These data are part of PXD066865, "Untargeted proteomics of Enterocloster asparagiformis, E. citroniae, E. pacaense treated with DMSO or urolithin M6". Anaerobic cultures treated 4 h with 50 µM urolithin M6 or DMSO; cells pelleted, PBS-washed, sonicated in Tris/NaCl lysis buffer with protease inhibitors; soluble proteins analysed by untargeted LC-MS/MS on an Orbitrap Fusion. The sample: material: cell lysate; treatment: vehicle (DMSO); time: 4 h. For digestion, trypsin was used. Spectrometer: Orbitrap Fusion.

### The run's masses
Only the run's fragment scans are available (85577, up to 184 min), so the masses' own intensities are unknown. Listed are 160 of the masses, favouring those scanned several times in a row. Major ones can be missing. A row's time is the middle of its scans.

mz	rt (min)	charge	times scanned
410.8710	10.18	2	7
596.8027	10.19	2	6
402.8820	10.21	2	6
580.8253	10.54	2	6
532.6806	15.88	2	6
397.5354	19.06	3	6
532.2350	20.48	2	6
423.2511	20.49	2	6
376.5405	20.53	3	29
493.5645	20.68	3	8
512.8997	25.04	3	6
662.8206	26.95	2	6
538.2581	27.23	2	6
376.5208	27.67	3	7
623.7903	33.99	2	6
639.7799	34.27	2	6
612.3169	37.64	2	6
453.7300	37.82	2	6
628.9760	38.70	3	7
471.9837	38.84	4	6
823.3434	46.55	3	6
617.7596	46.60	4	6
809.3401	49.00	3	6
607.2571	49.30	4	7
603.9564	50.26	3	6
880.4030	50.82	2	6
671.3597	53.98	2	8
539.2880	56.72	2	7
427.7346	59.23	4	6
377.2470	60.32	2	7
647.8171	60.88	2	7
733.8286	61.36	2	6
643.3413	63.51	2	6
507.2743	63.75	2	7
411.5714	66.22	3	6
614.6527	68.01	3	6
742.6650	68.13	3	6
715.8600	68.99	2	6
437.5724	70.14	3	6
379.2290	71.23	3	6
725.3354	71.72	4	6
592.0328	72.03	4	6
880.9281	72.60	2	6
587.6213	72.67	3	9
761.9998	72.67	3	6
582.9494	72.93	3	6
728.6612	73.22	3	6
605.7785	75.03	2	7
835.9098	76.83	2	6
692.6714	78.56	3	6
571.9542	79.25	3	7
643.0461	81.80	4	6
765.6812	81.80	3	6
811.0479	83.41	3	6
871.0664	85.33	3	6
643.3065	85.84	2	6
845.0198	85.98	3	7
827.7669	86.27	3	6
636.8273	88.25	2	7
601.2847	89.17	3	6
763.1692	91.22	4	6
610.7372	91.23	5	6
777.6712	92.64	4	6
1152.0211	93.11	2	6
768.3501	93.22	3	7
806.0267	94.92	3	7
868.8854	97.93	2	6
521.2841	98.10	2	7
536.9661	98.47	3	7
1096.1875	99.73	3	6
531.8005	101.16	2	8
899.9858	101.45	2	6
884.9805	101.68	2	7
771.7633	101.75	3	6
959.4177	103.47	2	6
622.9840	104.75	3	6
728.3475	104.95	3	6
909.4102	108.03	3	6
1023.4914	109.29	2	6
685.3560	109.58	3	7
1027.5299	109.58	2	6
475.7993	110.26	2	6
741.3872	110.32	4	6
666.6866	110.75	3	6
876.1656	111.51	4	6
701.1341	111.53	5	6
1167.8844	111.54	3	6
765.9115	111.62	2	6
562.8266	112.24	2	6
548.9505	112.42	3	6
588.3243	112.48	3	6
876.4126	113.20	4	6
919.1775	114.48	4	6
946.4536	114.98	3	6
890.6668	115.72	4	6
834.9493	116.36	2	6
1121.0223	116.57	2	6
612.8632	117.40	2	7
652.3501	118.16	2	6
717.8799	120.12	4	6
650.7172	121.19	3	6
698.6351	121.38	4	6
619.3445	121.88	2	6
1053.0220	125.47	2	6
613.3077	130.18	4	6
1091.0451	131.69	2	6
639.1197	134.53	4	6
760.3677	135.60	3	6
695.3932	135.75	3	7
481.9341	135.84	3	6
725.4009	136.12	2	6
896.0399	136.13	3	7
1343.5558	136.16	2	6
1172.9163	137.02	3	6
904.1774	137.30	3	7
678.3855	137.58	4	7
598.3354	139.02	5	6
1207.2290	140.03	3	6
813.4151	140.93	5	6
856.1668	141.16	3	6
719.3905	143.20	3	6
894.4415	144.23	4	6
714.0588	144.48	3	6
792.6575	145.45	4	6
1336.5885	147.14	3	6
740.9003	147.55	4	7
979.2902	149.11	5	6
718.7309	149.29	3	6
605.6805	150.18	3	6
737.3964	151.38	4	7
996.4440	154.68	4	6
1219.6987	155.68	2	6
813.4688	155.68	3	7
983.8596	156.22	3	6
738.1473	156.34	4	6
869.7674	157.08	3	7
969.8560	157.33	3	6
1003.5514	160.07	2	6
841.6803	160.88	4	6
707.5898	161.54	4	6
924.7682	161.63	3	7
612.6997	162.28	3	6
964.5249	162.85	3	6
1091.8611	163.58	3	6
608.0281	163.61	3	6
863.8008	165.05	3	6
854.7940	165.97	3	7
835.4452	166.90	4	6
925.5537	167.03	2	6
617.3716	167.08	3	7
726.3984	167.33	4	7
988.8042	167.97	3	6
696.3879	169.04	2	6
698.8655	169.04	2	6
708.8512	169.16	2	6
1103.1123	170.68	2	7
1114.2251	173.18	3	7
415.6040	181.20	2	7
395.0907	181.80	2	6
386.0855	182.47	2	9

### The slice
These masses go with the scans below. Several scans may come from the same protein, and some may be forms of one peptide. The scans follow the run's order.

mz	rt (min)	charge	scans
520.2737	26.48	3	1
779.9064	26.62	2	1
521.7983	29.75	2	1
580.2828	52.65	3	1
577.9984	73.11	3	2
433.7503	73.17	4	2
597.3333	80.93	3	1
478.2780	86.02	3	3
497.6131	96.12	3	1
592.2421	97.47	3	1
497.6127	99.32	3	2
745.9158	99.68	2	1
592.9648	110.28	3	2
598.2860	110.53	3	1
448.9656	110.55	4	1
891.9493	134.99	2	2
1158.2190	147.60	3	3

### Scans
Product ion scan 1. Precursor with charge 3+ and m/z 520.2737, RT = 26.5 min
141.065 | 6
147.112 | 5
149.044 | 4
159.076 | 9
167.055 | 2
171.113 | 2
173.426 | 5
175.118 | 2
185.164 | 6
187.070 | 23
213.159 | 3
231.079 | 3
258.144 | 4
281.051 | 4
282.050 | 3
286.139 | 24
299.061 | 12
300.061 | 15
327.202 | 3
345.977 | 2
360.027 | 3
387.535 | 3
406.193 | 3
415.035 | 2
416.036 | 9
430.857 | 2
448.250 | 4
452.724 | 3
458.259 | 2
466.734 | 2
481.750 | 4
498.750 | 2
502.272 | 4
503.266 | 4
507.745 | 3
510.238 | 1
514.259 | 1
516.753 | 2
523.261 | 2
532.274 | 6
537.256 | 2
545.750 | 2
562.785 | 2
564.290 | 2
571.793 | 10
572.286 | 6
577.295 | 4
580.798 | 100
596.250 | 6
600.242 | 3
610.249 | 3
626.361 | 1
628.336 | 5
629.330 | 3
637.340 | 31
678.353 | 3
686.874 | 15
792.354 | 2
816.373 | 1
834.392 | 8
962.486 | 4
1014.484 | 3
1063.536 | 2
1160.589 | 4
Sequences that fit:
#1 GEVLPTKGNKEGSDK - high, 99%
Source protein: Small ribosomal subunit protein uS3 (rpsC, A0A3E2V8G9, Enterocloster citroniae)
Assigned peaks:
141.065 | 6 ?
147.112 | 5 y1+
149.044 | 4 ?
159.076 | 9 a2+
167.055 | 2 ?
171.113 | 2 ?
173.426 | 5 ?
175.118 | 2 ?
185.164 | 6 internal VL-CO
187.070 | 23 b2+
213.159 | 3 internal VL
231.079 | 3 ?
258.144 | 4 a3+
281.051 | 4 ?
282.050 | 3 ?
286.139 | 24 b3+
299.061 | 12 ?
300.061 | 15 ?
327.202 | 3 internal PTK
345.977 | 2 ?
360.027 | 3 ?
387.535 | 3 ?
406.193 | 3 y4+
415.035 | 2 ?
416.036 | 9 ?
430.857 | 2 ?
448.250 | 4 ?
452.724 | 3 ?
458.259 | 2 ?
466.734 | 2 ?
481.750 | 4 y9++
498.750 | 2 ?
502.272 | 4 ?
503.266 | 4 ?
507.745 | 3 ?
510.238 | 1 ?
514.259 | 1 ?
516.753 | 2 ?
523.261 | 2 y10-H2O++
532.274 | 6 y10++
537.256 | 2 ?
545.750 | 2 ?
562.785 | 2 ?
564.290 | 2 ?
571.793 | 10 y11-H2O++
572.286 | 6 y11-NH3++
577.295 | 4 ?
580.798 | 100 y11++
596.250 | 6 ?
600.242 | 3 ?
610.249 | 3 ?
626.361 | 1 internal PTKGNK
628.336 | 5 y12-H2O++
629.330 | 3 ?
637.340 | 31 y12++
678.353 | 3 y13-NH3++
686.874 | 15 y13++
792.354 | 2 ?
816.373 | 1 ?
834.392 | 8 y8+
962.486 | 4 y9+
1014.484 | 3 ?
1063.536 | 2 y10+
1160.589 | 4 y11+

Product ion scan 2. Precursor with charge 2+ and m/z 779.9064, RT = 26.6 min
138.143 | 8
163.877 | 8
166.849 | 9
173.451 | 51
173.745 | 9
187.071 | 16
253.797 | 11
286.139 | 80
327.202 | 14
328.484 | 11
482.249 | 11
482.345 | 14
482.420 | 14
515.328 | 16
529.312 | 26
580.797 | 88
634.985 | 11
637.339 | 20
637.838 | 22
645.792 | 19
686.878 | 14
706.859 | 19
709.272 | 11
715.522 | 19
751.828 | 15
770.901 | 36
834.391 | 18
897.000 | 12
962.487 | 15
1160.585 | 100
The same neutral mass as scan 1, in a different charge state and at about the same time. Recurring here: that scan's b2+, b3+, y8+, y9+, y11+, y11++, y12++ and y13++.
Sequences that fit:
#1 GEVLPTKGNKEGSDK - fairly high, 90%
Source protein: Small ribosomal subunit protein uS3 (rpsC, A0A3E2V8G9, Enterocloster citroniae)
Assigned peaks:
138.143 | 8 ?
163.877 | 8 ?
166.849 | 9 ?
173.451 | 51 ?
173.745 | 9 ?
187.071 | 16 b2+
253.797 | 11 ?
286.139 | 80 b3+
327.202 | 14 internal PTK
328.484 | 11 ?
482.249 | 11 ?
482.345 | 14 ?
482.420 | 14 ?
515.328 | 16 ?
529.312 | 26 ?
580.797 | 88 y11++
634.985 | 11 ?
637.339 | 20 y12++
637.838 | 22 y12++ isotope
645.792 | 19 ?
686.878 | 14 y13++
706.859 | 19 ?
709.272 | 11 ?
715.522 | 19 ?
751.828 | 15 ?
770.901 | 36 p-H2O++
834.391 | 18 y8+
897.000 | 12 ?
962.487 | 15 y9+
1160.585 | 100 y11+

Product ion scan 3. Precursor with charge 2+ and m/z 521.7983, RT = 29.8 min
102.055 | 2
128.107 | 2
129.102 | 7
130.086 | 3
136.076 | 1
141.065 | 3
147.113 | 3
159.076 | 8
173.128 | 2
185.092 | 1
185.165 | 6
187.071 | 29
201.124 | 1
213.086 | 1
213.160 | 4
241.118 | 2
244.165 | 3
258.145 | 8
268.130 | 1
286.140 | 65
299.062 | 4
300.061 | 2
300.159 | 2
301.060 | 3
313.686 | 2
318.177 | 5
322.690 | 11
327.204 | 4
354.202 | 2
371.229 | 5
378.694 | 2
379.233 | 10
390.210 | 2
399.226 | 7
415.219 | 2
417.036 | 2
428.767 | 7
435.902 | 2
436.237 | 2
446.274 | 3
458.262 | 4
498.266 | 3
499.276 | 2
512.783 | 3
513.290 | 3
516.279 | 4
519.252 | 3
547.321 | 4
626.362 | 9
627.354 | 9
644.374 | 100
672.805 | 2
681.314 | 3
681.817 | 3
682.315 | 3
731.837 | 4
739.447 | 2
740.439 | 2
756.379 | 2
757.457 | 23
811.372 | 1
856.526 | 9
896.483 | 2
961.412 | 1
Compared with scan 2, the neutral mass is about 516.22 Da lighter. Recurring here: scan 2's b2+ and b3+. Moved by the same mass, divided by the ion's charge: that scan's y8+ to 318.177 (y3+ here), y9+ to 446.274 (y4+ here), y11+ to 644.374 (y6+ here), y11++ to 322.690 (y6++ here), y12++ to 379.233 (y7++ here).
Sequences that fit:
#1 GEVLPTKGNK - high, 99%
Source protein: Small ribosomal subunit protein uS3 (rpsC, A0A3E2V8G9, Enterocloster citroniae)
Assigned peaks:
102.055 | 2 immonium E
128.107 | 2 ?
129.102 | 7 y1-H2O+
130.086 | 3 y1-NH3+
136.076 | 1 ?
141.065 | 3 ?
147.113 | 3 y1+
159.076 | 8 a2+
173.128 | 2 ?
185.092 | 1 ?
185.165 | 6 internal VL-CO
187.071 | 29 b2+
201.124 | 1 ?
213.086 | 1 ?
213.160 | 4 internal VL
241.118 | 2 ?
244.165 | 3 ?
258.145 | 8 a3+
268.130 | 1 b3-H2O+
286.140 | 65 b3+
299.062 | 4 ?
300.061 | 2 ?
300.159 | 2 ?
301.060 | 3 ?
313.686 | 2 y6-H2O++
318.177 | 5 y3+
322.690 | 11 y6++
327.204 | 4 internal PTK
354.202 | 2 ?
371.229 | 5 a4+
378.694 | 2 ?
379.233 | 10 y7++
390.210 | 2 ?
399.226 | 7 b4+
415.219 | 2 ?
417.036 | 2 ?
428.767 | 7 y8++
435.902 | 2 ?
436.237 | 2 ?
446.274 | 3 y4+
458.262 | 4 ?
498.266 | 3 internal PTKGN
499.276 | 2 ?
512.783 | 3 ?
513.290 | 3 p-NH3++
516.279 | 4 ?
519.252 | 3 ?
547.321 | 4 y5+
626.362 | 9 y6-H2O+
627.354 | 9 ?
644.374 | 100 y6+
672.805 | 2 ?
681.314 | 3 ?
681.817 | 3 ?
682.315 | 3 ?
731.837 | 4 ?
739.447 | 2 y7-H2O+
740.439 | 2 ?
756.379 | 2 ?
757.457 | 23 y7+
811.372 | 1 ?
856.526 | 9 y8+
896.483 | 2 b9+
961.412 | 1 ?

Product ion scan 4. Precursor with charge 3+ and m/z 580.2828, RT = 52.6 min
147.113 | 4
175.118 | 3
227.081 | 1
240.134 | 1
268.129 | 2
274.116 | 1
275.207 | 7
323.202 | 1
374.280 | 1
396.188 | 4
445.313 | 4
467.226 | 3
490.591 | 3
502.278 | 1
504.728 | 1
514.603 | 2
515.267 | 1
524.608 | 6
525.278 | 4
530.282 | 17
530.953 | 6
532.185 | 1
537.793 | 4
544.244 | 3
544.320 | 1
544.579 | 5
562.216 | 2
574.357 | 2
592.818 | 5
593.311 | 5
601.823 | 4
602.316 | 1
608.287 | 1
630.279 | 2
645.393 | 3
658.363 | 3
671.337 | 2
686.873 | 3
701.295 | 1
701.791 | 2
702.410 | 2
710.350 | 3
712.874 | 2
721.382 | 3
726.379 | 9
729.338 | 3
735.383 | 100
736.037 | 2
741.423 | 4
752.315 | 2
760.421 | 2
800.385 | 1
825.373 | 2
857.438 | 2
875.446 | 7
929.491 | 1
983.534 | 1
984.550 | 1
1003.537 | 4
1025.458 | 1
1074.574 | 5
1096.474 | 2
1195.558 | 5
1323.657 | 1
Sequences that fit: no confident match

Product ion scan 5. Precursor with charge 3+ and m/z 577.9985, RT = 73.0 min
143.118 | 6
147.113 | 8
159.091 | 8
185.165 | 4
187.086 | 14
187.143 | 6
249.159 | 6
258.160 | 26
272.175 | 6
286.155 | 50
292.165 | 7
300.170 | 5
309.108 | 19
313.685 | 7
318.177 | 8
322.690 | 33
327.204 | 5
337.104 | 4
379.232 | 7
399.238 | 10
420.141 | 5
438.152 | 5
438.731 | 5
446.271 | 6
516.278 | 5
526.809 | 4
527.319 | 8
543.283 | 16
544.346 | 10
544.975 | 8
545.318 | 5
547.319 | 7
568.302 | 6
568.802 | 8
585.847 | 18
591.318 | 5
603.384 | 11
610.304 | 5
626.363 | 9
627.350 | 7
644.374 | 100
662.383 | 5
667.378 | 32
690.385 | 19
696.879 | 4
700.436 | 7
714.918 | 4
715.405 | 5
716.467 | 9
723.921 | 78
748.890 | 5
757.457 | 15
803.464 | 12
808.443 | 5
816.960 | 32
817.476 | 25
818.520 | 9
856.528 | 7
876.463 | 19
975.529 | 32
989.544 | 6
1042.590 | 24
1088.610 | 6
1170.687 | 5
Compared with scan 3, this peptide measures about 689.39 Da heavier. Shared peaks include scan 3's y3+, y4+, y5+, y6+, y6++, y7+, y7++ and y8+. Shifted by that mass: scan 3's b2+ to 876.463 (b7+ here), b3+ to 975.529 (b8+ here), b4+ to 1088.610 (b9+ here).
Sequences that fit:
#1 VWIYKGEVLPTKGNK - high, 99%
Source protein: Small ribosomal subunit protein uS3 (rpsC, A0A3E2V8G9, Enterocloster citroniae)
Assigned peaks:
143.118 | 6 ?
147.113 | 8 y1+
159.091 | 8 immonium W
185.165 | 4 ?
187.086 | 14 ?
187.143 | 6 ?
249.159 | 6 ?
258.160 | 26 a2+
272.175 | 6 ?
286.155 | 50 b2+
292.165 | 7 internal YK
300.170 | 5 y3-H2O+
309.108 | 19 ?
313.685 | 7 y6-H2O++
318.177 | 8 y3+
322.690 | 33 y6++
327.204 | 5 internal PTK
337.104 | 4 ?
379.232 | 7 y7++
399.238 | 10 b3+
420.141 | 5 ?
438.152 | 5 ?
438.731 | 5 b7++
446.271 | 6 y4+
516.278 | 5 ?
526.809 | 4 ?
527.319 | 8 ?
543.283 | 16 ?
544.346 | 10 ?
544.975 | 8 y14+++
545.318 | 5 ?
547.319 | 7 y5+
568.302 | 6 ?
568.802 | 8 ?
585.847 | 18 y11++
591.318 | 5 ?
603.384 | 11 ?
610.304 | 5 ?
626.363 | 9 y6-H2O+
627.350 | 7 y6-NH3+
644.374 | 100 y6+
662.383 | 5 ?
667.378 | 32 y12++
690.385 | 19 ?
696.879 | 4 ?
700.436 | 7 ?
714.918 | 4 y13-H2O++
715.405 | 5 y13-NH3++
716.467 | 9 ?
723.921 | 78 y13++
748.890 | 5 ?
757.457 | 15 y7+
803.464 | 12 ?
808.443 | 5 y14-NH3++
816.960 | 32 y14++
817.476 | 25 ?
818.520 | 9 ?
856.528 | 7 y8+
876.463 | 19 b7+
975.529 | 32 b8+
989.544 | 6 ?
1042.590 | 24 y10+
1088.610 | 6 b9+
1170.687 | 5 y11+

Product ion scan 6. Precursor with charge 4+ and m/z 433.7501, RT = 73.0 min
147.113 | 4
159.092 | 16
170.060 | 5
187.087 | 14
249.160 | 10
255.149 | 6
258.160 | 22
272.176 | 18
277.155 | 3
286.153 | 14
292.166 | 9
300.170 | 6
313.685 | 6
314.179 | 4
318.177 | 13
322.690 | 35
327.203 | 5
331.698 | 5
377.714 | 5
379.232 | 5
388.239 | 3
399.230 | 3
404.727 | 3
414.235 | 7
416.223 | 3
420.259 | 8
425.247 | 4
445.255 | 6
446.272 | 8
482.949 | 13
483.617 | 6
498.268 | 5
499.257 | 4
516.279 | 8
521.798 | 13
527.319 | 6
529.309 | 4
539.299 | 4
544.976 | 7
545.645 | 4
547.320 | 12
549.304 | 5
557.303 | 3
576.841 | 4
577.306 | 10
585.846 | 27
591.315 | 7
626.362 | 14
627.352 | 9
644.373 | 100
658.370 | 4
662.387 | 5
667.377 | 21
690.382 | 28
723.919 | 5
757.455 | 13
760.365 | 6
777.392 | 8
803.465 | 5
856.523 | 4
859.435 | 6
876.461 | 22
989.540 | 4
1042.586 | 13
Same neutral mass as scan 5, in a different charge state and at about the same time. Shared peaks include that scan's y7+, y7++, y8+, y10+, y11++, y12++, y13++ and y14+++.
Sequences that fit:
#1 VWIYKGEVLPTKGNK - high, 99%
Source protein: Small ribosomal subunit protein uS3 (rpsC, A0A3E2V8G9, Enterocloster citroniae)
Assigned peaks:
147.113 | 4 y1+
159.092 | 16 immonium W
170.060 | 5 ?
187.087 | 14 ?
249.160 | 10 internal IY-CO
255.149 | 6 ?
258.160 | 22 a2+
272.176 | 18 internal WI-CO
277.155 | 3 internal IY
286.153 | 14 b2+
292.166 | 9 internal YK
300.170 | 6 internal WI
313.685 | 6 y6-H2O++
314.179 | 4 y6-NH3++
318.177 | 13 y3+
322.690 | 35 y6++
327.203 | 5 internal PTK
331.698 | 5 ?
377.714 | 5 ?
379.232 | 5 y7++
388.239 | 3 ?
399.230 | 3 ?
404.727 | 3 ?
414.235 | 7 internal KGEV
416.223 | 3 ?
420.259 | 8 ?
425.247 | 4 ?
445.255 | 6 y12+++
446.272 | 8 y4+
482.949 | 13 y13+++
483.617 | 6 ?
498.268 | 5 internal PTKGN
499.257 | 4 ?
516.279 | 8 ?
521.798 | 13 y10++
527.319 | 6 ?
529.309 | 4 y5-H2O+
539.299 | 4 ?
544.976 | 7 y14+++
545.645 | 4 ?
547.320 | 12 y5+
549.304 | 5 ?
557.303 | 3 ?
576.841 | 4 y11-H2O++
577.306 | 10 ?
585.846 | 27 y11++
591.315 | 7 ?
626.362 | 14 y6-H2O+
627.352 | 9 y6-NH3+
644.373 | 100 y6+
658.370 | 4 y12-H2O++
662.387 | 5 ?
667.377 | 21 y12++
690.382 | 28 ?
723.919 | 5 y13++
757.455 | 13 y7+
760.365 | 6 ?
777.392 | 8 ?
803.465 | 5 ?
856.523 | 4 y8+
859.435 | 6 b7-NH3+
876.461 | 22 b7+
989.540 | 4 ?
1042.586 | 13 y10+

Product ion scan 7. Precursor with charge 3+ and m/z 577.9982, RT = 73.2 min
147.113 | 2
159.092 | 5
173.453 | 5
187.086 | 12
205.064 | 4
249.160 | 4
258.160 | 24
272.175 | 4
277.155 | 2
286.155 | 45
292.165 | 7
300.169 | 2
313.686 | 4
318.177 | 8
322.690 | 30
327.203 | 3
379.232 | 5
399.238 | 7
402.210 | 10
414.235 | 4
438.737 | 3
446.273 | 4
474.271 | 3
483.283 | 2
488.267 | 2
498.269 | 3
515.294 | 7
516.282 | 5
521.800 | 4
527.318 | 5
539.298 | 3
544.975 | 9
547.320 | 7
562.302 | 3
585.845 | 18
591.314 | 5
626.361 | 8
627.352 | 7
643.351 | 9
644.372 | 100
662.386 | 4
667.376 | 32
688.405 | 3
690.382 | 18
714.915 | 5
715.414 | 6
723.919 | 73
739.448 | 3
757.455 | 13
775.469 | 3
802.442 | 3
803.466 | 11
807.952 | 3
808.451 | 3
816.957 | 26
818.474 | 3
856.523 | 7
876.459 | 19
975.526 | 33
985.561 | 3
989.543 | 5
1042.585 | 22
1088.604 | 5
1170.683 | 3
The same precursor as scan 5 and at about the same time. Shared peaks include scan 5's y8+, y10+, y11+, y11++, y12++, y13++, y14++ and y14+++.
Sequences that fit:
#1 VWIYKGEVLPTKGNK - high, 99%
Source protein: Small ribosomal subunit protein uS3 (rpsC, A0A3E2V8G9, Enterocloster citroniae)
Assigned peaks:
147.113 | 2 y1+
159.092 | 5 immonium W
173.453 | 5 ?
187.086 | 12 ?
205.064 | 4 ?
249.160 | 4 internal IY-CO
258.160 | 24 a2+
272.175 | 4 internal WI-CO
277.155 | 2 internal IY
286.155 | 45 b2+
292.165 | 7 internal YK
300.169 | 2 internal WI
313.686 | 4 y6-H2O++
318.177 | 8 y3+
322.690 | 30 y6++
327.203 | 3 internal PTK
379.232 | 5 y7++
399.238 | 7 b3+
402.210 | 10 ?
414.235 | 4 internal KGEV
438.737 | 3 b7++
446.273 | 4 y4+
474.271 | 3 ?
483.283 | 2 ?
488.267 | 2 b8++
498.269 | 3 internal PTKGN
515.294 | 7 ?
516.282 | 5 ?
521.800 | 4 y10++
527.318 | 5 ?
539.298 | 3 ?
544.975 | 9 y14+++
547.320 | 7 y5+
562.302 | 3 b4+
585.845 | 18 y11++
591.314 | 5 ?
626.361 | 8 y6-H2O+
627.352 | 7 ?
643.351 | 9 ?
644.372 | 100 y6+
662.386 | 4 ?
667.376 | 32 y12++
688.405 | 3 ?
690.382 | 18 ?
714.915 | 5 y13-H2O++
715.414 | 6 y13-H2O++ isotope
723.919 | 73 y13++
739.448 | 3 y7-H2O+
757.455 | 13 y7+
775.469 | 3 ?
802.442 | 3 ?
803.466 | 11 ?
807.952 | 3 y14-H2O++
808.451 | 3 y14-NH3++
816.957 | 26 y14++
818.474 | 3 ?
856.523 | 7 y8+
876.459 | 19 b7+
975.526 | 33 b8+
985.561 | 3 y9+
989.543 | 5 ?
1042.585 | 22 y10+
1088.604 | 5 b9+
1170.683 | 3 y11+

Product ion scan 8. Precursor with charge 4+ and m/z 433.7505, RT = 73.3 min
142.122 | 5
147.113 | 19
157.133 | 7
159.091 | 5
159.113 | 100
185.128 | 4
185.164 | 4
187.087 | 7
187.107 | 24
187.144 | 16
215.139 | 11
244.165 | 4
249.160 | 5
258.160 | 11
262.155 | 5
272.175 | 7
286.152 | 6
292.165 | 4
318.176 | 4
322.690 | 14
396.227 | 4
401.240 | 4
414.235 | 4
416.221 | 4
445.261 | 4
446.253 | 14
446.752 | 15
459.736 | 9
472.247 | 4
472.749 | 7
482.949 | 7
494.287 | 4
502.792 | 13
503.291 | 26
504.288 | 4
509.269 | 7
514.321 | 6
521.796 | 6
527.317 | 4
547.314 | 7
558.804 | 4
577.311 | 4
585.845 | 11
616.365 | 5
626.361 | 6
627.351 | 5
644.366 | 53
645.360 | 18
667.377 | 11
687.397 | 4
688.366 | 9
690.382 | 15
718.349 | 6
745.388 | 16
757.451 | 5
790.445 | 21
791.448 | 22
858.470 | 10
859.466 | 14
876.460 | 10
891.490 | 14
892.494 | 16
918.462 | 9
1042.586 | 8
The same neutral mass as scan 7, in a different charge state and at about the same time. Shared peaks include scan 7's y5+, y6+, y6++, y7+, y10+, y10++, y11++ and y12++.
Sequences that fit:
#1 VWIYKGEVLPTKGNK - high, 99%
Source protein: Small ribosomal subunit protein uS3 (rpsC, A0A3E2V8G9, Enterocloster citroniae)
Assigned peaks:
142.122 | 5 ?
147.113 | 19 y1+
157.133 | 7 ?
159.091 | 5 immonium W
159.113 | 100 ?
185.128 | 4 ?
185.164 | 4 ?
187.087 | 7 ?
187.107 | 24 ?
187.144 | 16 ?
215.139 | 11 ?
244.165 | 4 ?
249.160 | 5 ?
258.160 | 11 a2+
262.155 | 5 ?
272.175 | 7 ?
286.152 | 6 b2+
292.165 | 4 ?
318.176 | 4 y3+
322.690 | 14 y6++
396.227 | 4 ?
401.240 | 4 ?
414.235 | 4 internal KGEV
416.221 | 4 ?
445.261 | 4 ?
446.253 | 14 ?
446.752 | 15 ?
459.736 | 9 ?
472.247 | 4 ?
472.749 | 7 ?
482.949 | 7 y13+++
494.287 | 4 ?
502.792 | 13 ?
503.291 | 26 ?
504.288 | 4 ?
509.269 | 7 ?
514.321 | 6 ?
521.796 | 6 y10++
527.317 | 4 ?
547.314 | 7 y5+
558.804 | 4 ?
577.311 | 4 ?
585.845 | 11 y11++
616.365 | 5 ?
626.361 | 6 y6-H2O+
627.351 | 5 y6-NH3+
644.366 | 53 y6+
645.360 | 18 ?
667.377 | 11 y12++
687.397 | 4 ?
688.366 | 9 ?
690.382 | 15 ?
718.349 | 6 ?
745.388 | 16 ?
757.451 | 5 y7+
790.445 | 21 ?
791.448 | 22 ?
858.470 | 10 ?
859.466 | 14 ?
876.460 | 10 b7+
891.490 | 14 ?
892.494 | 16 ?
918.462 | 9 ?
1042.586 | 8 y10+

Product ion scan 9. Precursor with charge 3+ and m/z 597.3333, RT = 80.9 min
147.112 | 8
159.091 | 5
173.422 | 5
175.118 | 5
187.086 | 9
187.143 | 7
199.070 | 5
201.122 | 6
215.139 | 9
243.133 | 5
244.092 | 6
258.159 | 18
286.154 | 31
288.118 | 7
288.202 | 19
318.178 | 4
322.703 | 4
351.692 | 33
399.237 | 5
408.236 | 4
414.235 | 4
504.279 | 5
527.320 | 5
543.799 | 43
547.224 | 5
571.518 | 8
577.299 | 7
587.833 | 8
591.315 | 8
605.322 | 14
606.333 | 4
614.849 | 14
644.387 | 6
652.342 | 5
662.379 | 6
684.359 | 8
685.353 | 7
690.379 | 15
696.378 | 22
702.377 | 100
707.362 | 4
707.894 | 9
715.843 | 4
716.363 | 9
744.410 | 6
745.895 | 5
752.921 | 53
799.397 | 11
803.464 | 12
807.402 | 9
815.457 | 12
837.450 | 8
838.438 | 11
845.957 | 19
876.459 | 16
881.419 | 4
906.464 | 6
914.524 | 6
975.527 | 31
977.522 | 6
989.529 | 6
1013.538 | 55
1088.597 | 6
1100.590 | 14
Compared with scan 5, this peptide measures about 58.00 Da heavier. Shared peaks include that scan's b2+, b3+, b7+, b8+, b9+, y1+ and y3+. Moved by the same mass, divided by the ion's charge: scan 5's y4+ to 504.279, y5+ to 605.322, y6+ to 702.377, y6++ to 351.692, y7+ to 815.457.
Sequences that fit:
#1 VWIYKGEVLPTK[Carboxymethyl]GNK - medium, 75%
Source protein: Small ribosomal subunit protein uS3 (rpsC, A0A3E2V8G9, Enterocloster citroniae), if the peptide is right
Assigned peaks:
147.112 | 8 y1+
159.091 | 5 immonium W
173.422 | 5 ?
175.118 | 5 ?
187.086 | 9 ?
187.143 | 7 ?
199.070 | 5 ?
201.122 | 6 ?
215.139 | 9 ?
243.133 | 5 ?
244.092 | 6 ?
258.159 | 18 a2+
286.154 | 31 b2+
288.118 | 7 ?
288.202 | 19 ?
318.178 | 4 y3+
322.703 | 4 ?
351.692 | 33 y6++
399.237 | 5 b3+
408.236 | 4 y7++
414.235 | 4 internal KGEV
504.279 | 5 y4+
527.320 | 5 ?
543.799 | 43 ?
547.224 | 5 ?
571.518 | 8 ?
577.299 | 7 ?
587.833 | 8 ?
591.315 | 8 ?
605.322 | 14 y5+
606.333 | 4 y11-NH3++
614.849 | 14 y11++
644.387 | 6 ?
652.342 | 5 ?
662.379 | 6 ?
684.359 | 8 y6-H2O+
685.353 | 7 y6-NH3+
690.379 | 15 ?
696.378 | 22 y12++
702.377 | 100 y6+
707.362 | 4 ?
707.894 | 9 ?
715.843 | 4 ?
716.363 | 9 ?
744.410 | 6 y13-NH3++
745.895 | 5 ?
752.921 | 53 y13++
799.397 | 11 ?
803.464 | 12 ?
807.402 | 9 ?
815.457 | 12 y7+
837.450 | 8 y14-NH3++
838.438 | 11 ?
845.957 | 19 y14++
876.459 | 16 b7+
881.419 | 4 ?
906.464 | 6 ?
914.524 | 6 y8+
975.527 | 31 b8+
977.522 | 6 ?
989.529 | 6 ?
1013.538 | 55 ?
1088.597 | 6 b9+
1100.590 | 14 y10+

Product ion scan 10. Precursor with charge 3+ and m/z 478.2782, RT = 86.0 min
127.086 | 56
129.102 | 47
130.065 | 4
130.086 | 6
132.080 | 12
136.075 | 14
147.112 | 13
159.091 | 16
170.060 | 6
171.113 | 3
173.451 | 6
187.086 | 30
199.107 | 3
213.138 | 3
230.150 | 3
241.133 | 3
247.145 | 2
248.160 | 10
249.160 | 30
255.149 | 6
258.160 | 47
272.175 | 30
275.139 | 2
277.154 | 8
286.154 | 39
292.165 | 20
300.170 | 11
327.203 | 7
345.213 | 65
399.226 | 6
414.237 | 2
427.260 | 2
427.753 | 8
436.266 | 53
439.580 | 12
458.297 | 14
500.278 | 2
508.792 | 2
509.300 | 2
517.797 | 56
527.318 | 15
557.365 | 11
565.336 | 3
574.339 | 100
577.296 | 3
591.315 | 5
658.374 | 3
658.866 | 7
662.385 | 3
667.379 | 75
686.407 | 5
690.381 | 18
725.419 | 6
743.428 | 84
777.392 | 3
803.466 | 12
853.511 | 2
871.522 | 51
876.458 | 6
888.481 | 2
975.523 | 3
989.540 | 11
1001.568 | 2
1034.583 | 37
Relative to scan 6, the neutral mass is about 299.16 Da lighter. The peaks in common include scan 6's b2+, b7+ and y1+. Moved by the same mass: that scan's y5+ to 248.160 (y2+ here), y6+ to 345.213 (y3+ here), y7+ to 458.297 (y4+ here), y8+ to 557.365 (y5+ here), y10+ to 743.428 (y7+ here).
Sequences that fit:
#1 VWIYKGEVLPTK - high, 99%
Source protein: Small ribosomal subunit protein uS3 (rpsC, A0A3E2V8G9, Enterocloster citroniae)
Assigned peaks:
127.086 | 56 ?
129.102 | 47 y1-H2O+
130.065 | 4 ?
130.086 | 6 y1-NH3+
132.080 | 12 ?
136.075 | 14 immonium Y
147.112 | 13 y1+
159.091 | 16 immonium W
170.060 | 6 ?
171.113 | 3 internal PT-CO
173.451 | 6 ?
187.086 | 30 ?
199.107 | 3 internal PT
213.138 | 3 ?
230.150 | 3 y2-H2O+
241.133 | 3 ?
247.145 | 2 ?
248.160 | 10 y2+
249.160 | 30 internal IY-CO
255.149 | 6 ?
258.160 | 47 a2+
272.175 | 30 internal WI-CO
275.139 | 2 ?
277.154 | 8 internal IY
286.154 | 39 b2+
292.165 | 20 internal YK
300.170 | 11 internal WI
327.203 | 7 y3-H2O+
345.213 | 65 y3+
399.226 | 6 internal GEVL
414.237 | 2 internal KGEV
427.260 | 2 y8-H2O++
427.753 | 8 y8-NH3++
436.266 | 53 y8++
439.580 | 12 ?
458.297 | 14 y4+
500.278 | 2 ?
508.792 | 2 y9-H2O++
509.300 | 2 ?
517.797 | 56 y9++
527.318 | 15 ?
557.365 | 11 y5+
565.336 | 3 y10-H2O++
574.339 | 100 y10++
577.296 | 3 ?
591.315 | 5 ?
658.374 | 3 y11-H2O++
658.866 | 7 y11-NH3++
662.385 | 3 ?
667.379 | 75 y11++
686.407 | 5 y6+
690.381 | 18 ?
725.419 | 6 y7-H2O+
743.428 | 84 y7+
777.392 | 3 ?
803.466 | 12 ?
853.511 | 2 y8-H2O+
871.522 | 51 y8+
876.458 | 6 b7+
888.481 | 2 ?
975.523 | 3 b8+
989.540 | 11 ?
1001.568 | 2 ?
1034.583 | 37 y9+

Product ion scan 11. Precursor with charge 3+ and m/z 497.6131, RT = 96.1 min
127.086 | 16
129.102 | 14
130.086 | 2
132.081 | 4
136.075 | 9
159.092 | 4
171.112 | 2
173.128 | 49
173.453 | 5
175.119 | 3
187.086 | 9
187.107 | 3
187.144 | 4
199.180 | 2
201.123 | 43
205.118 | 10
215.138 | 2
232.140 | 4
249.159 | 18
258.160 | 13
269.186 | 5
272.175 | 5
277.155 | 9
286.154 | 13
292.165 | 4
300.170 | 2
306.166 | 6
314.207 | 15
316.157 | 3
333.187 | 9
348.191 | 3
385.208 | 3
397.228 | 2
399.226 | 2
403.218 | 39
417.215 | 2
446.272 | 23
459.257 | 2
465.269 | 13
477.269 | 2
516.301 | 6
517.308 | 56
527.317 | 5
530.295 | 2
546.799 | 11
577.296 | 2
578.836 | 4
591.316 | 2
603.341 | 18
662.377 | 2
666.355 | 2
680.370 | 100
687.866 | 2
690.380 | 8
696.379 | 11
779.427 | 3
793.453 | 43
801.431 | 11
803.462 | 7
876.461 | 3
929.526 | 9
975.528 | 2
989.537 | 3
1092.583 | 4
Sequences that fit: no confident match

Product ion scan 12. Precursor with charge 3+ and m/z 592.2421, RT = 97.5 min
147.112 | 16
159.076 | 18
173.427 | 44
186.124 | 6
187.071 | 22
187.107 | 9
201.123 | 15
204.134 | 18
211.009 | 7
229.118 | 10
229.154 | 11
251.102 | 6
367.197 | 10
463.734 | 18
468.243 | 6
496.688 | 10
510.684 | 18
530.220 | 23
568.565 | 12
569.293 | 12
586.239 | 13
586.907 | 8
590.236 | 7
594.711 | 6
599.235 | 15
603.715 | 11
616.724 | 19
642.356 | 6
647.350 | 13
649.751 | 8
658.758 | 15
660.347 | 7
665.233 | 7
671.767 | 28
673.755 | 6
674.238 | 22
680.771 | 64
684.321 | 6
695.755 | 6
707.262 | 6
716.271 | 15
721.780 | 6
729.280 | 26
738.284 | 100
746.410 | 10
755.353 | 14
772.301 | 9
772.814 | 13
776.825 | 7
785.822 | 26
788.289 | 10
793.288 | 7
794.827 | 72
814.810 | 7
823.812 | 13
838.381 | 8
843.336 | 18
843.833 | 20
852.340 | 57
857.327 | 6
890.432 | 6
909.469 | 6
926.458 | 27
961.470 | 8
Sequences that fit:
#1 ADIDYGFAEADTTYGK plus a calcium ion in place of two protons (+37.947 Da), site not determined - fairly high, 90%
Source protein: Small ribosomal subunit protein uS3 (rpsC, A0A3E2V8G9, Enterocloster citroniae)
Assigned peaks:
147.112 | 16 y1+
159.076 | 18 a2+
173.427 | 44 ?
186.124 | 6 y2-H2O+
187.071 | 22 b2+
187.107 | 9 y2-NH3+
201.123 | 15 internal DI-CO
204.134 | 18 y2+
211.009 | 7 ?
229.118 | 10 internal DI
229.154 | 11 ?
251.102 | 6 ?
367.197 | 10 y3+
463.734 | 18 ?
468.243 | 6 y4+
496.688 | 10 ?
510.684 | 18 ?
530.220 | 23 y14+++
568.565 | 12 y15+++
569.293 | 12 y5+
586.239 | 13 p-H2O+++
586.907 | 8 ?
590.236 | 7 y11-H2O++
594.711 | 6 ?
599.235 | 15 y11++
603.715 | 11 ?
616.724 | 19 ?
642.356 | 6 ?
647.350 | 13 ?
649.751 | 8 ?
658.758 | 15 ?
660.347 | 7 ?
665.233 | 7 ?
671.767 | 28 y12-H2O++
673.755 | 6 ?
674.238 | 22 ?
680.771 | 64 y12++
684.321 | 6 y6+
695.755 | 6 ?
707.262 | 6 ?
716.271 | 15 ?
721.780 | 6 ?
729.280 | 26 y13-H2O++
738.284 | 100 y13++
746.410 | 10 ?
755.353 | 14 y7+
772.301 | 9 ?
772.814 | 13 ?
776.825 | 7 ?
785.822 | 26 y14-H2O++
788.289 | 10 ?
793.288 | 7 ?
794.827 | 72 y14++
814.810 | 7 ?
823.812 | 13 ?
838.381 | 8 ?
843.336 | 18 y15-H2O++
843.833 | 20 y15-NH3++
852.340 | 57 y15++
857.327 | 6 ?
890.432 | 6 ?
909.469 | 6 ?
926.458 | 27 ?
961.470 | 8 ?

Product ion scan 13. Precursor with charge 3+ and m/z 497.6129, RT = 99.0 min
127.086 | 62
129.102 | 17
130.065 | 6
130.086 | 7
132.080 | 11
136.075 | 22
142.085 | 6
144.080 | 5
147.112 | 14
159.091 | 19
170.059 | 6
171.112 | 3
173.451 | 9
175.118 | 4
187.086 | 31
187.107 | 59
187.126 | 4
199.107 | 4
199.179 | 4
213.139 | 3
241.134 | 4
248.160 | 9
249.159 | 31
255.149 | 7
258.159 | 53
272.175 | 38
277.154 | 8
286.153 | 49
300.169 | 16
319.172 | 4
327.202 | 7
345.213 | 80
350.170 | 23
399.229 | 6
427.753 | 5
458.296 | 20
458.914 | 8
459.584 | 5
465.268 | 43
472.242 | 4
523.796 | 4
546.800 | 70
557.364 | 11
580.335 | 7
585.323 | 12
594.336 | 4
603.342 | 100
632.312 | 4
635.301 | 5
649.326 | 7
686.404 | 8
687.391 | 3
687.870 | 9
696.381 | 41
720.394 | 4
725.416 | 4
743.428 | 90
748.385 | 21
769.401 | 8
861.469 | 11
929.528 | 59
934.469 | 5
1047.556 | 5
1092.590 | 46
Against scan 10, the neutral mass is about 58.00 Da heavier. The peaks in common include scan 10's b2+, y1+, y2+, y3+, y4+, y5+, y6+ and y7+. Shifted by that mass, divided by the ion's charge: scan 10's b7+ to 934.469, y8+ to 929.528, y8++ to 465.268, y9+ to 1092.590, y9++ to 546.800.
Sequences that fit:
#1 VWIYK[Carboxymethyl]GEVLPTK - medium, 75%
Source protein: Small ribosomal subunit protein uS3 (rpsC, A0A3E2V8G9, Enterocloster citroniae), if the peptide is right
Assigned peaks:
127.086 | 62 ?
129.102 | 17 y1-H2O+
130.065 | 6 ?
130.086 | 7 y1-NH3+
132.080 | 11 ?
136.075 | 22 immonium Y
142.085 | 6 ?
144.080 | 5 ?
147.112 | 14 y1+
159.091 | 19 immonium W
170.059 | 6 ?
171.112 | 3 internal PT-CO
173.451 | 9 ?
175.118 | 4 ?
187.086 | 31 ?
187.107 | 59 ?
187.126 | 4 ?
199.107 | 4 internal PT
199.179 | 4 ?
213.139 | 3 ?
241.134 | 4 ?
248.160 | 9 y2+
249.159 | 31 internal IY-CO
255.149 | 7 ?
258.159 | 53 a2+
272.175 | 38 internal WI-CO
277.154 | 8 internal IY
286.153 | 49 b2+
300.169 | 16 internal WI
319.172 | 4 ?
327.202 | 7 y3-H2O+
345.213 | 80 y3+
350.170 | 23 internal YK[Carboxymethyl]
399.229 | 6 ?
427.753 | 5 ?
458.296 | 20 y4+
458.914 | 8 ?
459.584 | 5 ?
465.268 | 43 y8++
472.242 | 4 internal K[Carboxymethyl]GEV
523.796 | 4 ?
546.800 | 70 y9++
557.364 | 11 y5+
580.335 | 7 ?
585.323 | 12 ?
594.336 | 4 y10-H2O++
603.342 | 100 y10++
632.312 | 4 ?
635.301 | 5 ?
649.326 | 7 ?
686.404 | 8 y6+
687.391 | 3 ?
687.870 | 9 y11-NH3++
696.381 | 41 y11++
720.394 | 4 ?
725.416 | 4 y7-H2O+
743.428 | 90 y7+
748.385 | 21 ?
769.401 | 8 ?
861.469 | 11 ?
929.528 | 59 y8+
934.469 | 5 b7+
1047.556 | 5 ?
1092.590 | 46 y9+

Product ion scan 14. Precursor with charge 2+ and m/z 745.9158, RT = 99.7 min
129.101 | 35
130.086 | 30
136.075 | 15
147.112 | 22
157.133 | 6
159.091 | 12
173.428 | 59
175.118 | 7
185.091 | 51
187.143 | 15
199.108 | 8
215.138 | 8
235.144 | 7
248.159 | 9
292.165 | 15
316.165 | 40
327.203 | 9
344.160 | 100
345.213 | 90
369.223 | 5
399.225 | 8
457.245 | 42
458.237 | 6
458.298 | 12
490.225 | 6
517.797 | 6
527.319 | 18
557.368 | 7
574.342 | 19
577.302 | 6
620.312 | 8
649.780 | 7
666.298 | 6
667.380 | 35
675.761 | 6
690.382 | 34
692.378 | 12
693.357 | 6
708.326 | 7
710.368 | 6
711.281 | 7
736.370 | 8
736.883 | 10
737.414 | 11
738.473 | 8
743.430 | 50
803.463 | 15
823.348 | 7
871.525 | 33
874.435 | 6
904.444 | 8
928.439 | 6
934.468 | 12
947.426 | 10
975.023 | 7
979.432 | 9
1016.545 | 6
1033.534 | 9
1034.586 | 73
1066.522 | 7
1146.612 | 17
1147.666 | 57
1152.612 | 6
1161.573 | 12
Sequences that fit: not identified

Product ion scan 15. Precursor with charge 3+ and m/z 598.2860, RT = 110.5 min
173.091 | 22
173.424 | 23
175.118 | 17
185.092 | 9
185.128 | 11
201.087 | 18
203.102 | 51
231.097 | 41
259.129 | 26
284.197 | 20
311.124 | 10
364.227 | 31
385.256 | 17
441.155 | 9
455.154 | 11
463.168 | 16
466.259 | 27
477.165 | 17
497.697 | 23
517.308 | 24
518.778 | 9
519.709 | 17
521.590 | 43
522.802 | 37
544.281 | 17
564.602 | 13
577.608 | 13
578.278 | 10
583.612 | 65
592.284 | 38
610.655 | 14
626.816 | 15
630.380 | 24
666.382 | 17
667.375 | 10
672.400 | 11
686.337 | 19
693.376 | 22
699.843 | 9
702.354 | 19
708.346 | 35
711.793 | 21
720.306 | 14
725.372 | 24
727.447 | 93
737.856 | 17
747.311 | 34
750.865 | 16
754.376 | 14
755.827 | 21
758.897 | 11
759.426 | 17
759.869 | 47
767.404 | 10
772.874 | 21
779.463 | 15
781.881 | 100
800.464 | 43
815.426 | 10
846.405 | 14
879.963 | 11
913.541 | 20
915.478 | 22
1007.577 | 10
Sequences that fit:
#1 TEFYSEGTIPLQTLR with a calcium ion in place of two protons (+37.947 Da); the site is not settled - fairly high, 90%
Source protein: Small ribosomal subunit protein uS3 (rpsC, A0A3E2V8G9, Enterocloster citroniae)
Assigned peaks:
173.091 | 22 ?
173.424 | 23 ?
175.118 | 17 y1+
185.092 | 9 ?
185.128 | 11 ?
201.087 | 18 ?
203.102 | 51 a2+
231.097 | 41 b2+
259.129 | 26 ?
284.197 | 20 ?
311.124 | 10 ?
364.227 | 31 y6++
385.256 | 17 ?
441.155 | 9 ?
455.154 | 11 ?
463.168 | 16 ?
466.259 | 27 ?
477.165 | 17 ?
497.697 | 23 ?
517.308 | 24 y4+
518.778 | 9 ?
519.709 | 17 ?
521.590 | 43 y13+++
522.802 | 37 ?
544.281 | 17 ?
564.602 | 13 y14+++
577.608 | 13 ?
578.278 | 10 ?
583.612 | 65 ?
592.284 | 38 p-H2O+++
610.655 | 14 ?
626.816 | 15 y11++
630.380 | 24 ?
666.382 | 17 ?
667.375 | 10 ?
672.400 | 11 ?
686.337 | 19 ?
693.376 | 22 ?
699.843 | 9 ?
702.354 | 19 ?
708.346 | 35 y12++
711.793 | 21 ?
720.306 | 14 ?
725.372 | 24 ?
727.447 | 93 y6+
737.856 | 17 ?
747.311 | 34 ?
750.865 | 16 ?
754.376 | 14 ?
755.827 | 21 ?
758.897 | 11 ?
759.426 | 17 ?
759.869 | 47 ?
767.404 | 10 ?
772.874 | 21 y13-H2O++
779.463 | 15 ?
781.881 | 100 y13++
800.464 | 43 ?
815.426 | 10 ?
846.405 | 14 y14++
879.963 | 11 ?
913.541 | 20 ?
915.478 | 22 ?
1007.577 | 10 ?

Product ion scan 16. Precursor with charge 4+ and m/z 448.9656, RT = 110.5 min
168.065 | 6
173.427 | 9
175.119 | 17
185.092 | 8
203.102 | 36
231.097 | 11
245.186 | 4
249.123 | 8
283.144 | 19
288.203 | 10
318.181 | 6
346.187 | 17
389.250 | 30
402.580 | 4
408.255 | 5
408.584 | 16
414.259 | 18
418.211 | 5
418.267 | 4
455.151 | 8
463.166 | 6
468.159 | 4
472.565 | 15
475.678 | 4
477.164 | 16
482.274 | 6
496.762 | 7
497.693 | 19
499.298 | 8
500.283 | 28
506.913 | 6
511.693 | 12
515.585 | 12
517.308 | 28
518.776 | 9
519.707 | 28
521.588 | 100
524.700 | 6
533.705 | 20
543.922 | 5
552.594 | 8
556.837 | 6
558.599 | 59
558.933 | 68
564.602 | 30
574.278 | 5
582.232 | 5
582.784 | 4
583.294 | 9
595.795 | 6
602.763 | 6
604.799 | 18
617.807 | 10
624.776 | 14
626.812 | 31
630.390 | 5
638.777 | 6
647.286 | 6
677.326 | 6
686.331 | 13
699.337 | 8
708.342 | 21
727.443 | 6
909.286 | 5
The same neutral mass as scan 15, in a different charge state and at about the same time. Shared peaks include scan 15's b2+, y1+, y4+, y6+, y11++ and y12++.
Sequences that fit:
#1 TEFYSEGTIPLQTLR and a calcium ion in place of two protons (+37.947 Da), position not fixed by the fragments - fairly high, 90%
Source protein: Small ribosomal subunit protein uS3 (rpsC, A0A3E2V8G9, Enterocloster citroniae)
Assigned peaks:
168.065 | 6 ?
173.427 | 9 ?
175.119 | 17 y1+
185.092 | 8 ?
203.102 | 36 a2+
231.097 | 11 b2+
245.186 | 4 ?
249.123 | 8 ?
283.144 | 19 ?
288.203 | 10 y2+
318.181 | 6 ?
346.187 | 17 ?
389.250 | 30 y3+
402.580 | 4 ?
408.255 | 5 ?
408.584 | 16 ?
414.259 | 18 ?
418.211 | 5 ?
418.267 | 4 ?
455.151 | 8 ?
463.166 | 6 ?
468.159 | 4 ?
472.565 | 15 ?
475.678 | 4 ?
477.164 | 16 ?
482.274 | 6 ?
496.762 | 7 ?
497.693 | 19 ?
499.298 | 8 y4-H2O+
500.283 | 28 y4-NH3+
506.913 | 6 ?
511.693 | 12 ?
515.585 | 12 ?
517.308 | 28 y4+
518.776 | 9 ?
519.707 | 28 ?
521.588 | 100 ?
524.700 | 6 ?
533.705 | 20 ?
543.922 | 5 ?
552.594 | 8 ?
556.837 | 6 ?
558.599 | 59 ?
558.933 | 68 ?
564.602 | 30 ?
574.278 | 5 ?
582.232 | 5 ?
582.784 | 4 ?
583.294 | 9 y10++
595.795 | 6 ?
602.763 | 6 ?
604.799 | 18 ?
617.807 | 10 y11-H2O++
624.776 | 14 ?
626.812 | 31 y11++
630.390 | 5 y5+
638.777 | 6 ?
647.286 | 6 ?
677.326 | 6 ?
686.331 | 13 ?
699.337 | 8 y12-H2O++
708.342 | 21 y12++
727.443 | 6 y6+
909.286 | 5 ?

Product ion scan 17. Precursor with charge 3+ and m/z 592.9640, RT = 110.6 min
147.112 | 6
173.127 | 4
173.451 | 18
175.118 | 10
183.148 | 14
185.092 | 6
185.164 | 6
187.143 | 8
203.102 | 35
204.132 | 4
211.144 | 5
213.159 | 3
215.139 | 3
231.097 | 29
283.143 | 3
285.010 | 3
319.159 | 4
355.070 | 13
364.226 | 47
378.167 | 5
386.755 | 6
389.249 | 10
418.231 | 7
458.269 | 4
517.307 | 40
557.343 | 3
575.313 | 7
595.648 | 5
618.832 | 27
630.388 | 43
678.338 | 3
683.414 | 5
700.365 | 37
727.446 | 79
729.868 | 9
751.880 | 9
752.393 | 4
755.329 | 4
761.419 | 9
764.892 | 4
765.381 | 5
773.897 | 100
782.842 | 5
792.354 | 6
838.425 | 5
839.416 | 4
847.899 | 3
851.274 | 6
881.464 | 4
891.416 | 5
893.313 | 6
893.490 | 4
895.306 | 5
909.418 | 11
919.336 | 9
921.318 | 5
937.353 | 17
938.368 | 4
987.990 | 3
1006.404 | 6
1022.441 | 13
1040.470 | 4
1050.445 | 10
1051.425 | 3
Against scan 16, this peptide measures about 15.96 Da lighter. Shared peaks include scan 16's b2+, y1+, y3+, y4+, y5+ and y6+. Moved by the same mass, divided by the ion's charge: scan 16's y10++ to 575.313, y11++ to 618.832, y12++ to 700.365.
Sequences that fit:
#1 TEFYSEGTIPLQTLR plus a sodium ion in place of a proton (+21.982 Da), site not determined - fairly high, 90%
Source protein: Small ribosomal subunit protein uS3 (rpsC, A0A3E2V8G9, Enterocloster citroniae)
Assigned peaks:
147.112 | 6 ?
173.127 | 4 ?
173.451 | 18 ?
175.118 | 10 y1+
183.148 | 14 internal IP-CO
185.092 | 6 ?
185.164 | 6 ?
187.143 | 8 internal TI-CO
203.102 | 35 a2+
204.132 | 4 ?
211.144 | 5 internal IP
213.159 | 3 ?
215.139 | 3 internal TI
231.097 | 29 b2+
283.143 | 3 ?
285.010 | 3 ?
319.159 | 4 ?
355.070 | 13 ?
364.226 | 47 y6++
378.167 | 5 b3+
386.755 | 6 ?
389.249 | 10 y3+
418.231 | 7 ?
458.269 | 4 ?
517.307 | 40 y4+
557.343 | 3 ?
575.313 | 7 y10++
595.648 | 5 ?
618.832 | 27 y11++
630.388 | 43 y5+
678.338 | 3 ?
683.414 | 5 ?
700.365 | 37 y12++
727.446 | 79 y6+
729.868 | 9 ?
751.880 | 9 ?
752.393 | 4 ?
755.329 | 4 ?
761.419 | 9 ?
764.892 | 4 y13-H2O++
765.381 | 5 y13-NH3++
773.897 | 100 y13++
782.842 | 5 ?
792.354 | 6 ?
838.425 | 5 y14++
839.416 | 4 ?
847.899 | 3 ?
851.274 | 6 ?
881.464 | 4 ?
891.416 | 5 ?
893.313 | 6 ?
893.490 | 4 ?
895.306 | 5 ?
909.418 | 11 ?
919.336 | 9 b8-H2O+
921.318 | 5 ?
937.353 | 17 b8+
938.368 | 4 ?
987.990 | 3 ?
1006.404 | 6 ?
1022.441 | 13 a9+
1040.470 | 4 ?
1050.445 | 10 b9+
1051.425 | 3 ?

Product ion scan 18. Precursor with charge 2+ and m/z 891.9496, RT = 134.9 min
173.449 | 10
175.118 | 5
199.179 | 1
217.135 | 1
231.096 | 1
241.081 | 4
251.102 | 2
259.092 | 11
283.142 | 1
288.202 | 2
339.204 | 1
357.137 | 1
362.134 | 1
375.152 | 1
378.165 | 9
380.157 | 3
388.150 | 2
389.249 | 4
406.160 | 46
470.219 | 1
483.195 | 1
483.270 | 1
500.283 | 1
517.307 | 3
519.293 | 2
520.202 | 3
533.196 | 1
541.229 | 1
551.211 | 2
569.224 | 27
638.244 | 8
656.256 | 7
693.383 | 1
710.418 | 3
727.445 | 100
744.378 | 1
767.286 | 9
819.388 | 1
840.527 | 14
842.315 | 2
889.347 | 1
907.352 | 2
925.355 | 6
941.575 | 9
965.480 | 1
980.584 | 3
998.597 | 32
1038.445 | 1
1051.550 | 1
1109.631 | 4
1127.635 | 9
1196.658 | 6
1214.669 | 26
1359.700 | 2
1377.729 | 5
Compared with scan 17, this peptide measures about 6.01 Da heavier. Recurring here: scan 17's y1+, y3+, y4+ and y6+.
Sequences that fit:
#1 [Formyl]-TEFYSEGTIPLQTLR - fairly high, 85%
Source protein: Small ribosomal subunit protein uS3 (rpsC, A0A3E2V8G9, Enterocloster citroniae)
Assigned peaks:
173.449 | 10 ?
175.118 | 5 y1+
199.179 | 1 ?
217.135 | 1 ?
231.096 | 1 a2+
241.081 | 4 b2-H2O+
251.102 | 2 internal YS
259.092 | 11 b2+
283.142 | 1 ?
288.202 | 2 y2+
339.204 | 1 internal PLQ
357.137 | 1 ?
362.134 | 1 ?
375.152 | 1 internal SEGT
378.165 | 9 a3+
380.157 | 3 ?
388.150 | 2 b3-H2O+
389.249 | 4 y3+
406.160 | 46 b3+
470.219 | 1 ?
483.195 | 1 ?
483.270 | 1 ?
500.283 | 1 y4-NH3+
517.307 | 3 y4+
519.293 | 2 ?
520.202 | 3 ?
533.196 | 1 ?
541.229 | 1 a4+
551.211 | 2 b4-H2O+
569.224 | 27 b4+
638.244 | 8 b5-H2O+
656.256 | 7 b5+
693.383 | 1 ?
710.418 | 3 y6-NH3+
727.445 | 100 y6+
744.378 | 1 ?
767.286 | 9 b6-H2O+
819.388 | 1 ?
840.527 | 14 y7+
842.315 | 2 b7+
889.347 | 1 ?
907.352 | 2 ?
925.355 | 6 b8-H2O+
941.575 | 9 y8+
965.480 | 1 ?
980.584 | 3 y9-H2O+
998.597 | 32 y9+
1038.445 | 1 b9-H2O+
1051.550 | 1 ?
1109.631 | 4 y10-H2O+
1127.635 | 9 y10+
1196.658 | 6 y11-H2O+
1214.669 | 26 y11+
1359.700 | 2 ?
1377.729 | 5 y12+

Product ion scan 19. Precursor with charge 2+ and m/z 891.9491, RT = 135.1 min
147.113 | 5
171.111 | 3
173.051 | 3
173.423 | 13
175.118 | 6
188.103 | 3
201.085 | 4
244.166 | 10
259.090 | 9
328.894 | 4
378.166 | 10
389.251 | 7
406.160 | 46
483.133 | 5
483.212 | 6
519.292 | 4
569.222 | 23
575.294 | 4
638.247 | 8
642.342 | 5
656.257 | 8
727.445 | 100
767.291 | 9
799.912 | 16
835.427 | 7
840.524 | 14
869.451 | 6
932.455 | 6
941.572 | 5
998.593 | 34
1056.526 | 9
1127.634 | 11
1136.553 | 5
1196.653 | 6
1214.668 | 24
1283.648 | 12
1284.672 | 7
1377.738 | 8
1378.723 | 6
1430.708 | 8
Same precursor as scan 18 and at about the same time. Recurring here: that scan's y3+, y6+, y7+, y8+, y9+, y10+, y11+ and y12+.
Sequences that fit:
#1 [Formyl]-TEFYSEGTIPLQTLR - fairly high, 85%
Source protein: Small ribosomal subunit protein uS3 (rpsC, A0A3E2V8G9, Enterocloster citroniae)
Assigned peaks:
147.113 | 5 ?
171.111 | 3 ?
173.051 | 3 ?
173.423 | 13 ?
175.118 | 6 y1+
188.103 | 3 ?
201.085 | 4 ?
244.166 | 10 ?
259.090 | 9 b2+
328.894 | 4 ?
378.166 | 10 a3+
389.251 | 7 y3+
406.160 | 46 b3+
483.133 | 5 ?
483.212 | 6 ?
519.292 | 4 ?
569.222 | 23 b4+
575.294 | 4 ?
638.247 | 8 b5-H2O+
642.342 | 5 ?
656.257 | 8 b5+
727.445 | 100 y6+
767.291 | 9 b6-H2O+
799.912 | 16 ?
835.427 | 7 ?
840.524 | 14 y7+
869.451 | 6 ?
932.455 | 6 ?
941.572 | 5 y8+
998.593 | 34 y9+
1056.526 | 9 ?
1127.634 | 11 y10+
1136.553 | 5 ?
1196.653 | 6 y11-H2O+
1214.668 | 24 y11+
1283.648 | 12 ?
1284.672 | 7 ?
1377.738 | 8 y12+
1378.723 | 6 ?
1430.708 | 8 ?

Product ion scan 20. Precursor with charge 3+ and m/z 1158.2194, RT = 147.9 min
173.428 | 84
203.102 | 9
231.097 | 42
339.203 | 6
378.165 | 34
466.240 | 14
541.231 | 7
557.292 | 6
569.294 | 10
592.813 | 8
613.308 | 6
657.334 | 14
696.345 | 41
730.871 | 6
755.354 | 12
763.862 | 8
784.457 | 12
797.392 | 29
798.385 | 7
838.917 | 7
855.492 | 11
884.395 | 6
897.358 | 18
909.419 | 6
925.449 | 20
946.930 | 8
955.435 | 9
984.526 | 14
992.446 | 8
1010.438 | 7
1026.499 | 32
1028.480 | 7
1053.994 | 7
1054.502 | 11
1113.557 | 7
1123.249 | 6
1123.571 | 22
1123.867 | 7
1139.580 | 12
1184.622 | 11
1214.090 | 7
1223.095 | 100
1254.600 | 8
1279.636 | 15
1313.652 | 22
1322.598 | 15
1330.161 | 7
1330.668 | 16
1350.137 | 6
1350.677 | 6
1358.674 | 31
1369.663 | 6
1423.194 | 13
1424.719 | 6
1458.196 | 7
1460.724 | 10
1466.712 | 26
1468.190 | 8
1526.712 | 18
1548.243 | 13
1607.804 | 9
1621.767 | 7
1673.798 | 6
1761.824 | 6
Against scan 15, the neutral mass is about 1679.80 Da heavier. Recurring here: scan 15's b2+. Moved by the same mass, divided by the ion's charge: that scan's y11++ to 1466.712 (y27++ here), y12++ to 1548.243 (y28++ here), y13++ to 1621.767 (y29++ here).
Sequences that fit:
#1 TEFYSEGTIPLQTLRADIDYGFAEADTTYGK - high, 99%
Source protein: Small ribosomal subunit protein uS3 (rpsC, A0A3E2V8G9, Enterocloster citroniae)
Assigned peaks:
173.428 | 84 ?
203.102 | 9 a2+
231.097 | 42 b2+
339.203 | 6 internal PLQ
378.165 | 34 b3+
466.240 | 14 ?
541.231 | 7 b4+
557.292 | 6 ?
569.294 | 10 y5+
592.813 | 8 ?
613.308 | 6 ?
657.334 | 14 ?
696.345 | 41 ?
730.871 | 6 ?
755.354 | 12 y7+
763.862 | 8 ?
784.457 | 12 ?
797.392 | 29 ?
798.385 | 7 ?
838.917 | 7 ?
855.492 | 11 ?
884.395 | 6 y8+
897.358 | 18 b8-H2O+
909.419 | 6 ?
925.449 | 20 ?
946.930 | 8 y17++
955.435 | 9 y9+
984.526 | 14 ?
992.446 | 8 ?
1010.438 | 7 b9-H2O+
1026.499 | 32 ?
1028.480 | 7 ?
1053.994 | 7 y19++
1054.502 | 11 y19++ isotope
1113.557 | 7 ?
1123.249 | 6 ?
1123.571 | 22 ?
1123.867 | 7 ?
1139.580 | 12 ?
1184.622 | 11 ?
1214.090 | 7 y22-H2O++
1223.095 | 100 y22++
1254.600 | 8 ?
1279.636 | 15 y23++
1313.652 | 22 ?
1322.598 | 15 y12+
1330.161 | 7 y24++
1330.668 | 16 y24++ isotope
1350.137 | 6 ?
1350.677 | 6 ?
1358.674 | 31 y25++
1369.663 | 6 ?
1423.194 | 13 y26++
1424.719 | 6 ?
1458.196 | 7 y27-NH3++
1460.724 | 10 ?
1466.712 | 26 y27++
1468.190 | 8 ?
1526.712 | 18 ?
1548.243 | 13 y28++
1607.804 | 9 ?
1621.767 | 7 y29++
1673.798 | 6 ?
1761.824 | 6 ?

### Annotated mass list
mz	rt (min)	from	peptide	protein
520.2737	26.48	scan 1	GEVLPTKGNKEGSDK	rpsC
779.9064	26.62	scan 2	GEVLPTKGNKEGSDK	rpsC
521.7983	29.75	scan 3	GEVLPTKGNK	rpsC
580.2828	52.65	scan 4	unassigned	-
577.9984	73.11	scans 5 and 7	VWIYKGEVLPTKGNK	rpsC
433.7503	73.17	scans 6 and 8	VWIYKGEVLPTKGNK	rpsC
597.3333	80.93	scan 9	VWIYKGEVLPTK[Carboxymethyl]GNK (uncertain)	rpsC, if the peptide is right
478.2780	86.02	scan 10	VWIYKGEVLPTK	rpsC
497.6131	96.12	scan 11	unassigned	-
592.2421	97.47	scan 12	ADIDYGFAEADTTYGK plus a calcium ion in place of two protons (+37.947 Da), site not determined	rpsC
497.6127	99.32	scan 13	VWIYK[Carboxymethyl]GEVLPTK (uncertain)	rpsC, if the peptide is right
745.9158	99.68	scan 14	unassigned	-
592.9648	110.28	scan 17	TEFYSEGTIPLQTLR plus a sodium ion in place of a proton (+21.982 Da), site not determined	rpsC
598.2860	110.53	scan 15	TEFYSEGTIPLQTLR plus a calcium ion in place of two protons (+37.947 Da), site not determined	rpsC
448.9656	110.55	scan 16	TEFYSEGTIPLQTLR + a calcium ion in place of two protons (+37.947 Da) (site open)	rpsC
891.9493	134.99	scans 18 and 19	[Formyl]-TEFYSEGTIPLQTLR	rpsC
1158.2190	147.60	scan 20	TEFYSEGTIPLQTLRADIDYGFAEADTTYGK	rpsC

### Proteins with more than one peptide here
- Scans 1, 2, 3, 5, 6, 7, 8, 10, 12, 15, 16, 17, 18, 19 and 20: 7 peptides of Small ribosomal subunit protein uS3 (rpsC, A0A3E2V8G9, Enterocloster citroniae). These scans cover residues 164-194 and 199-218 of its 218 residues. Scans 9 and 13 may belong here too.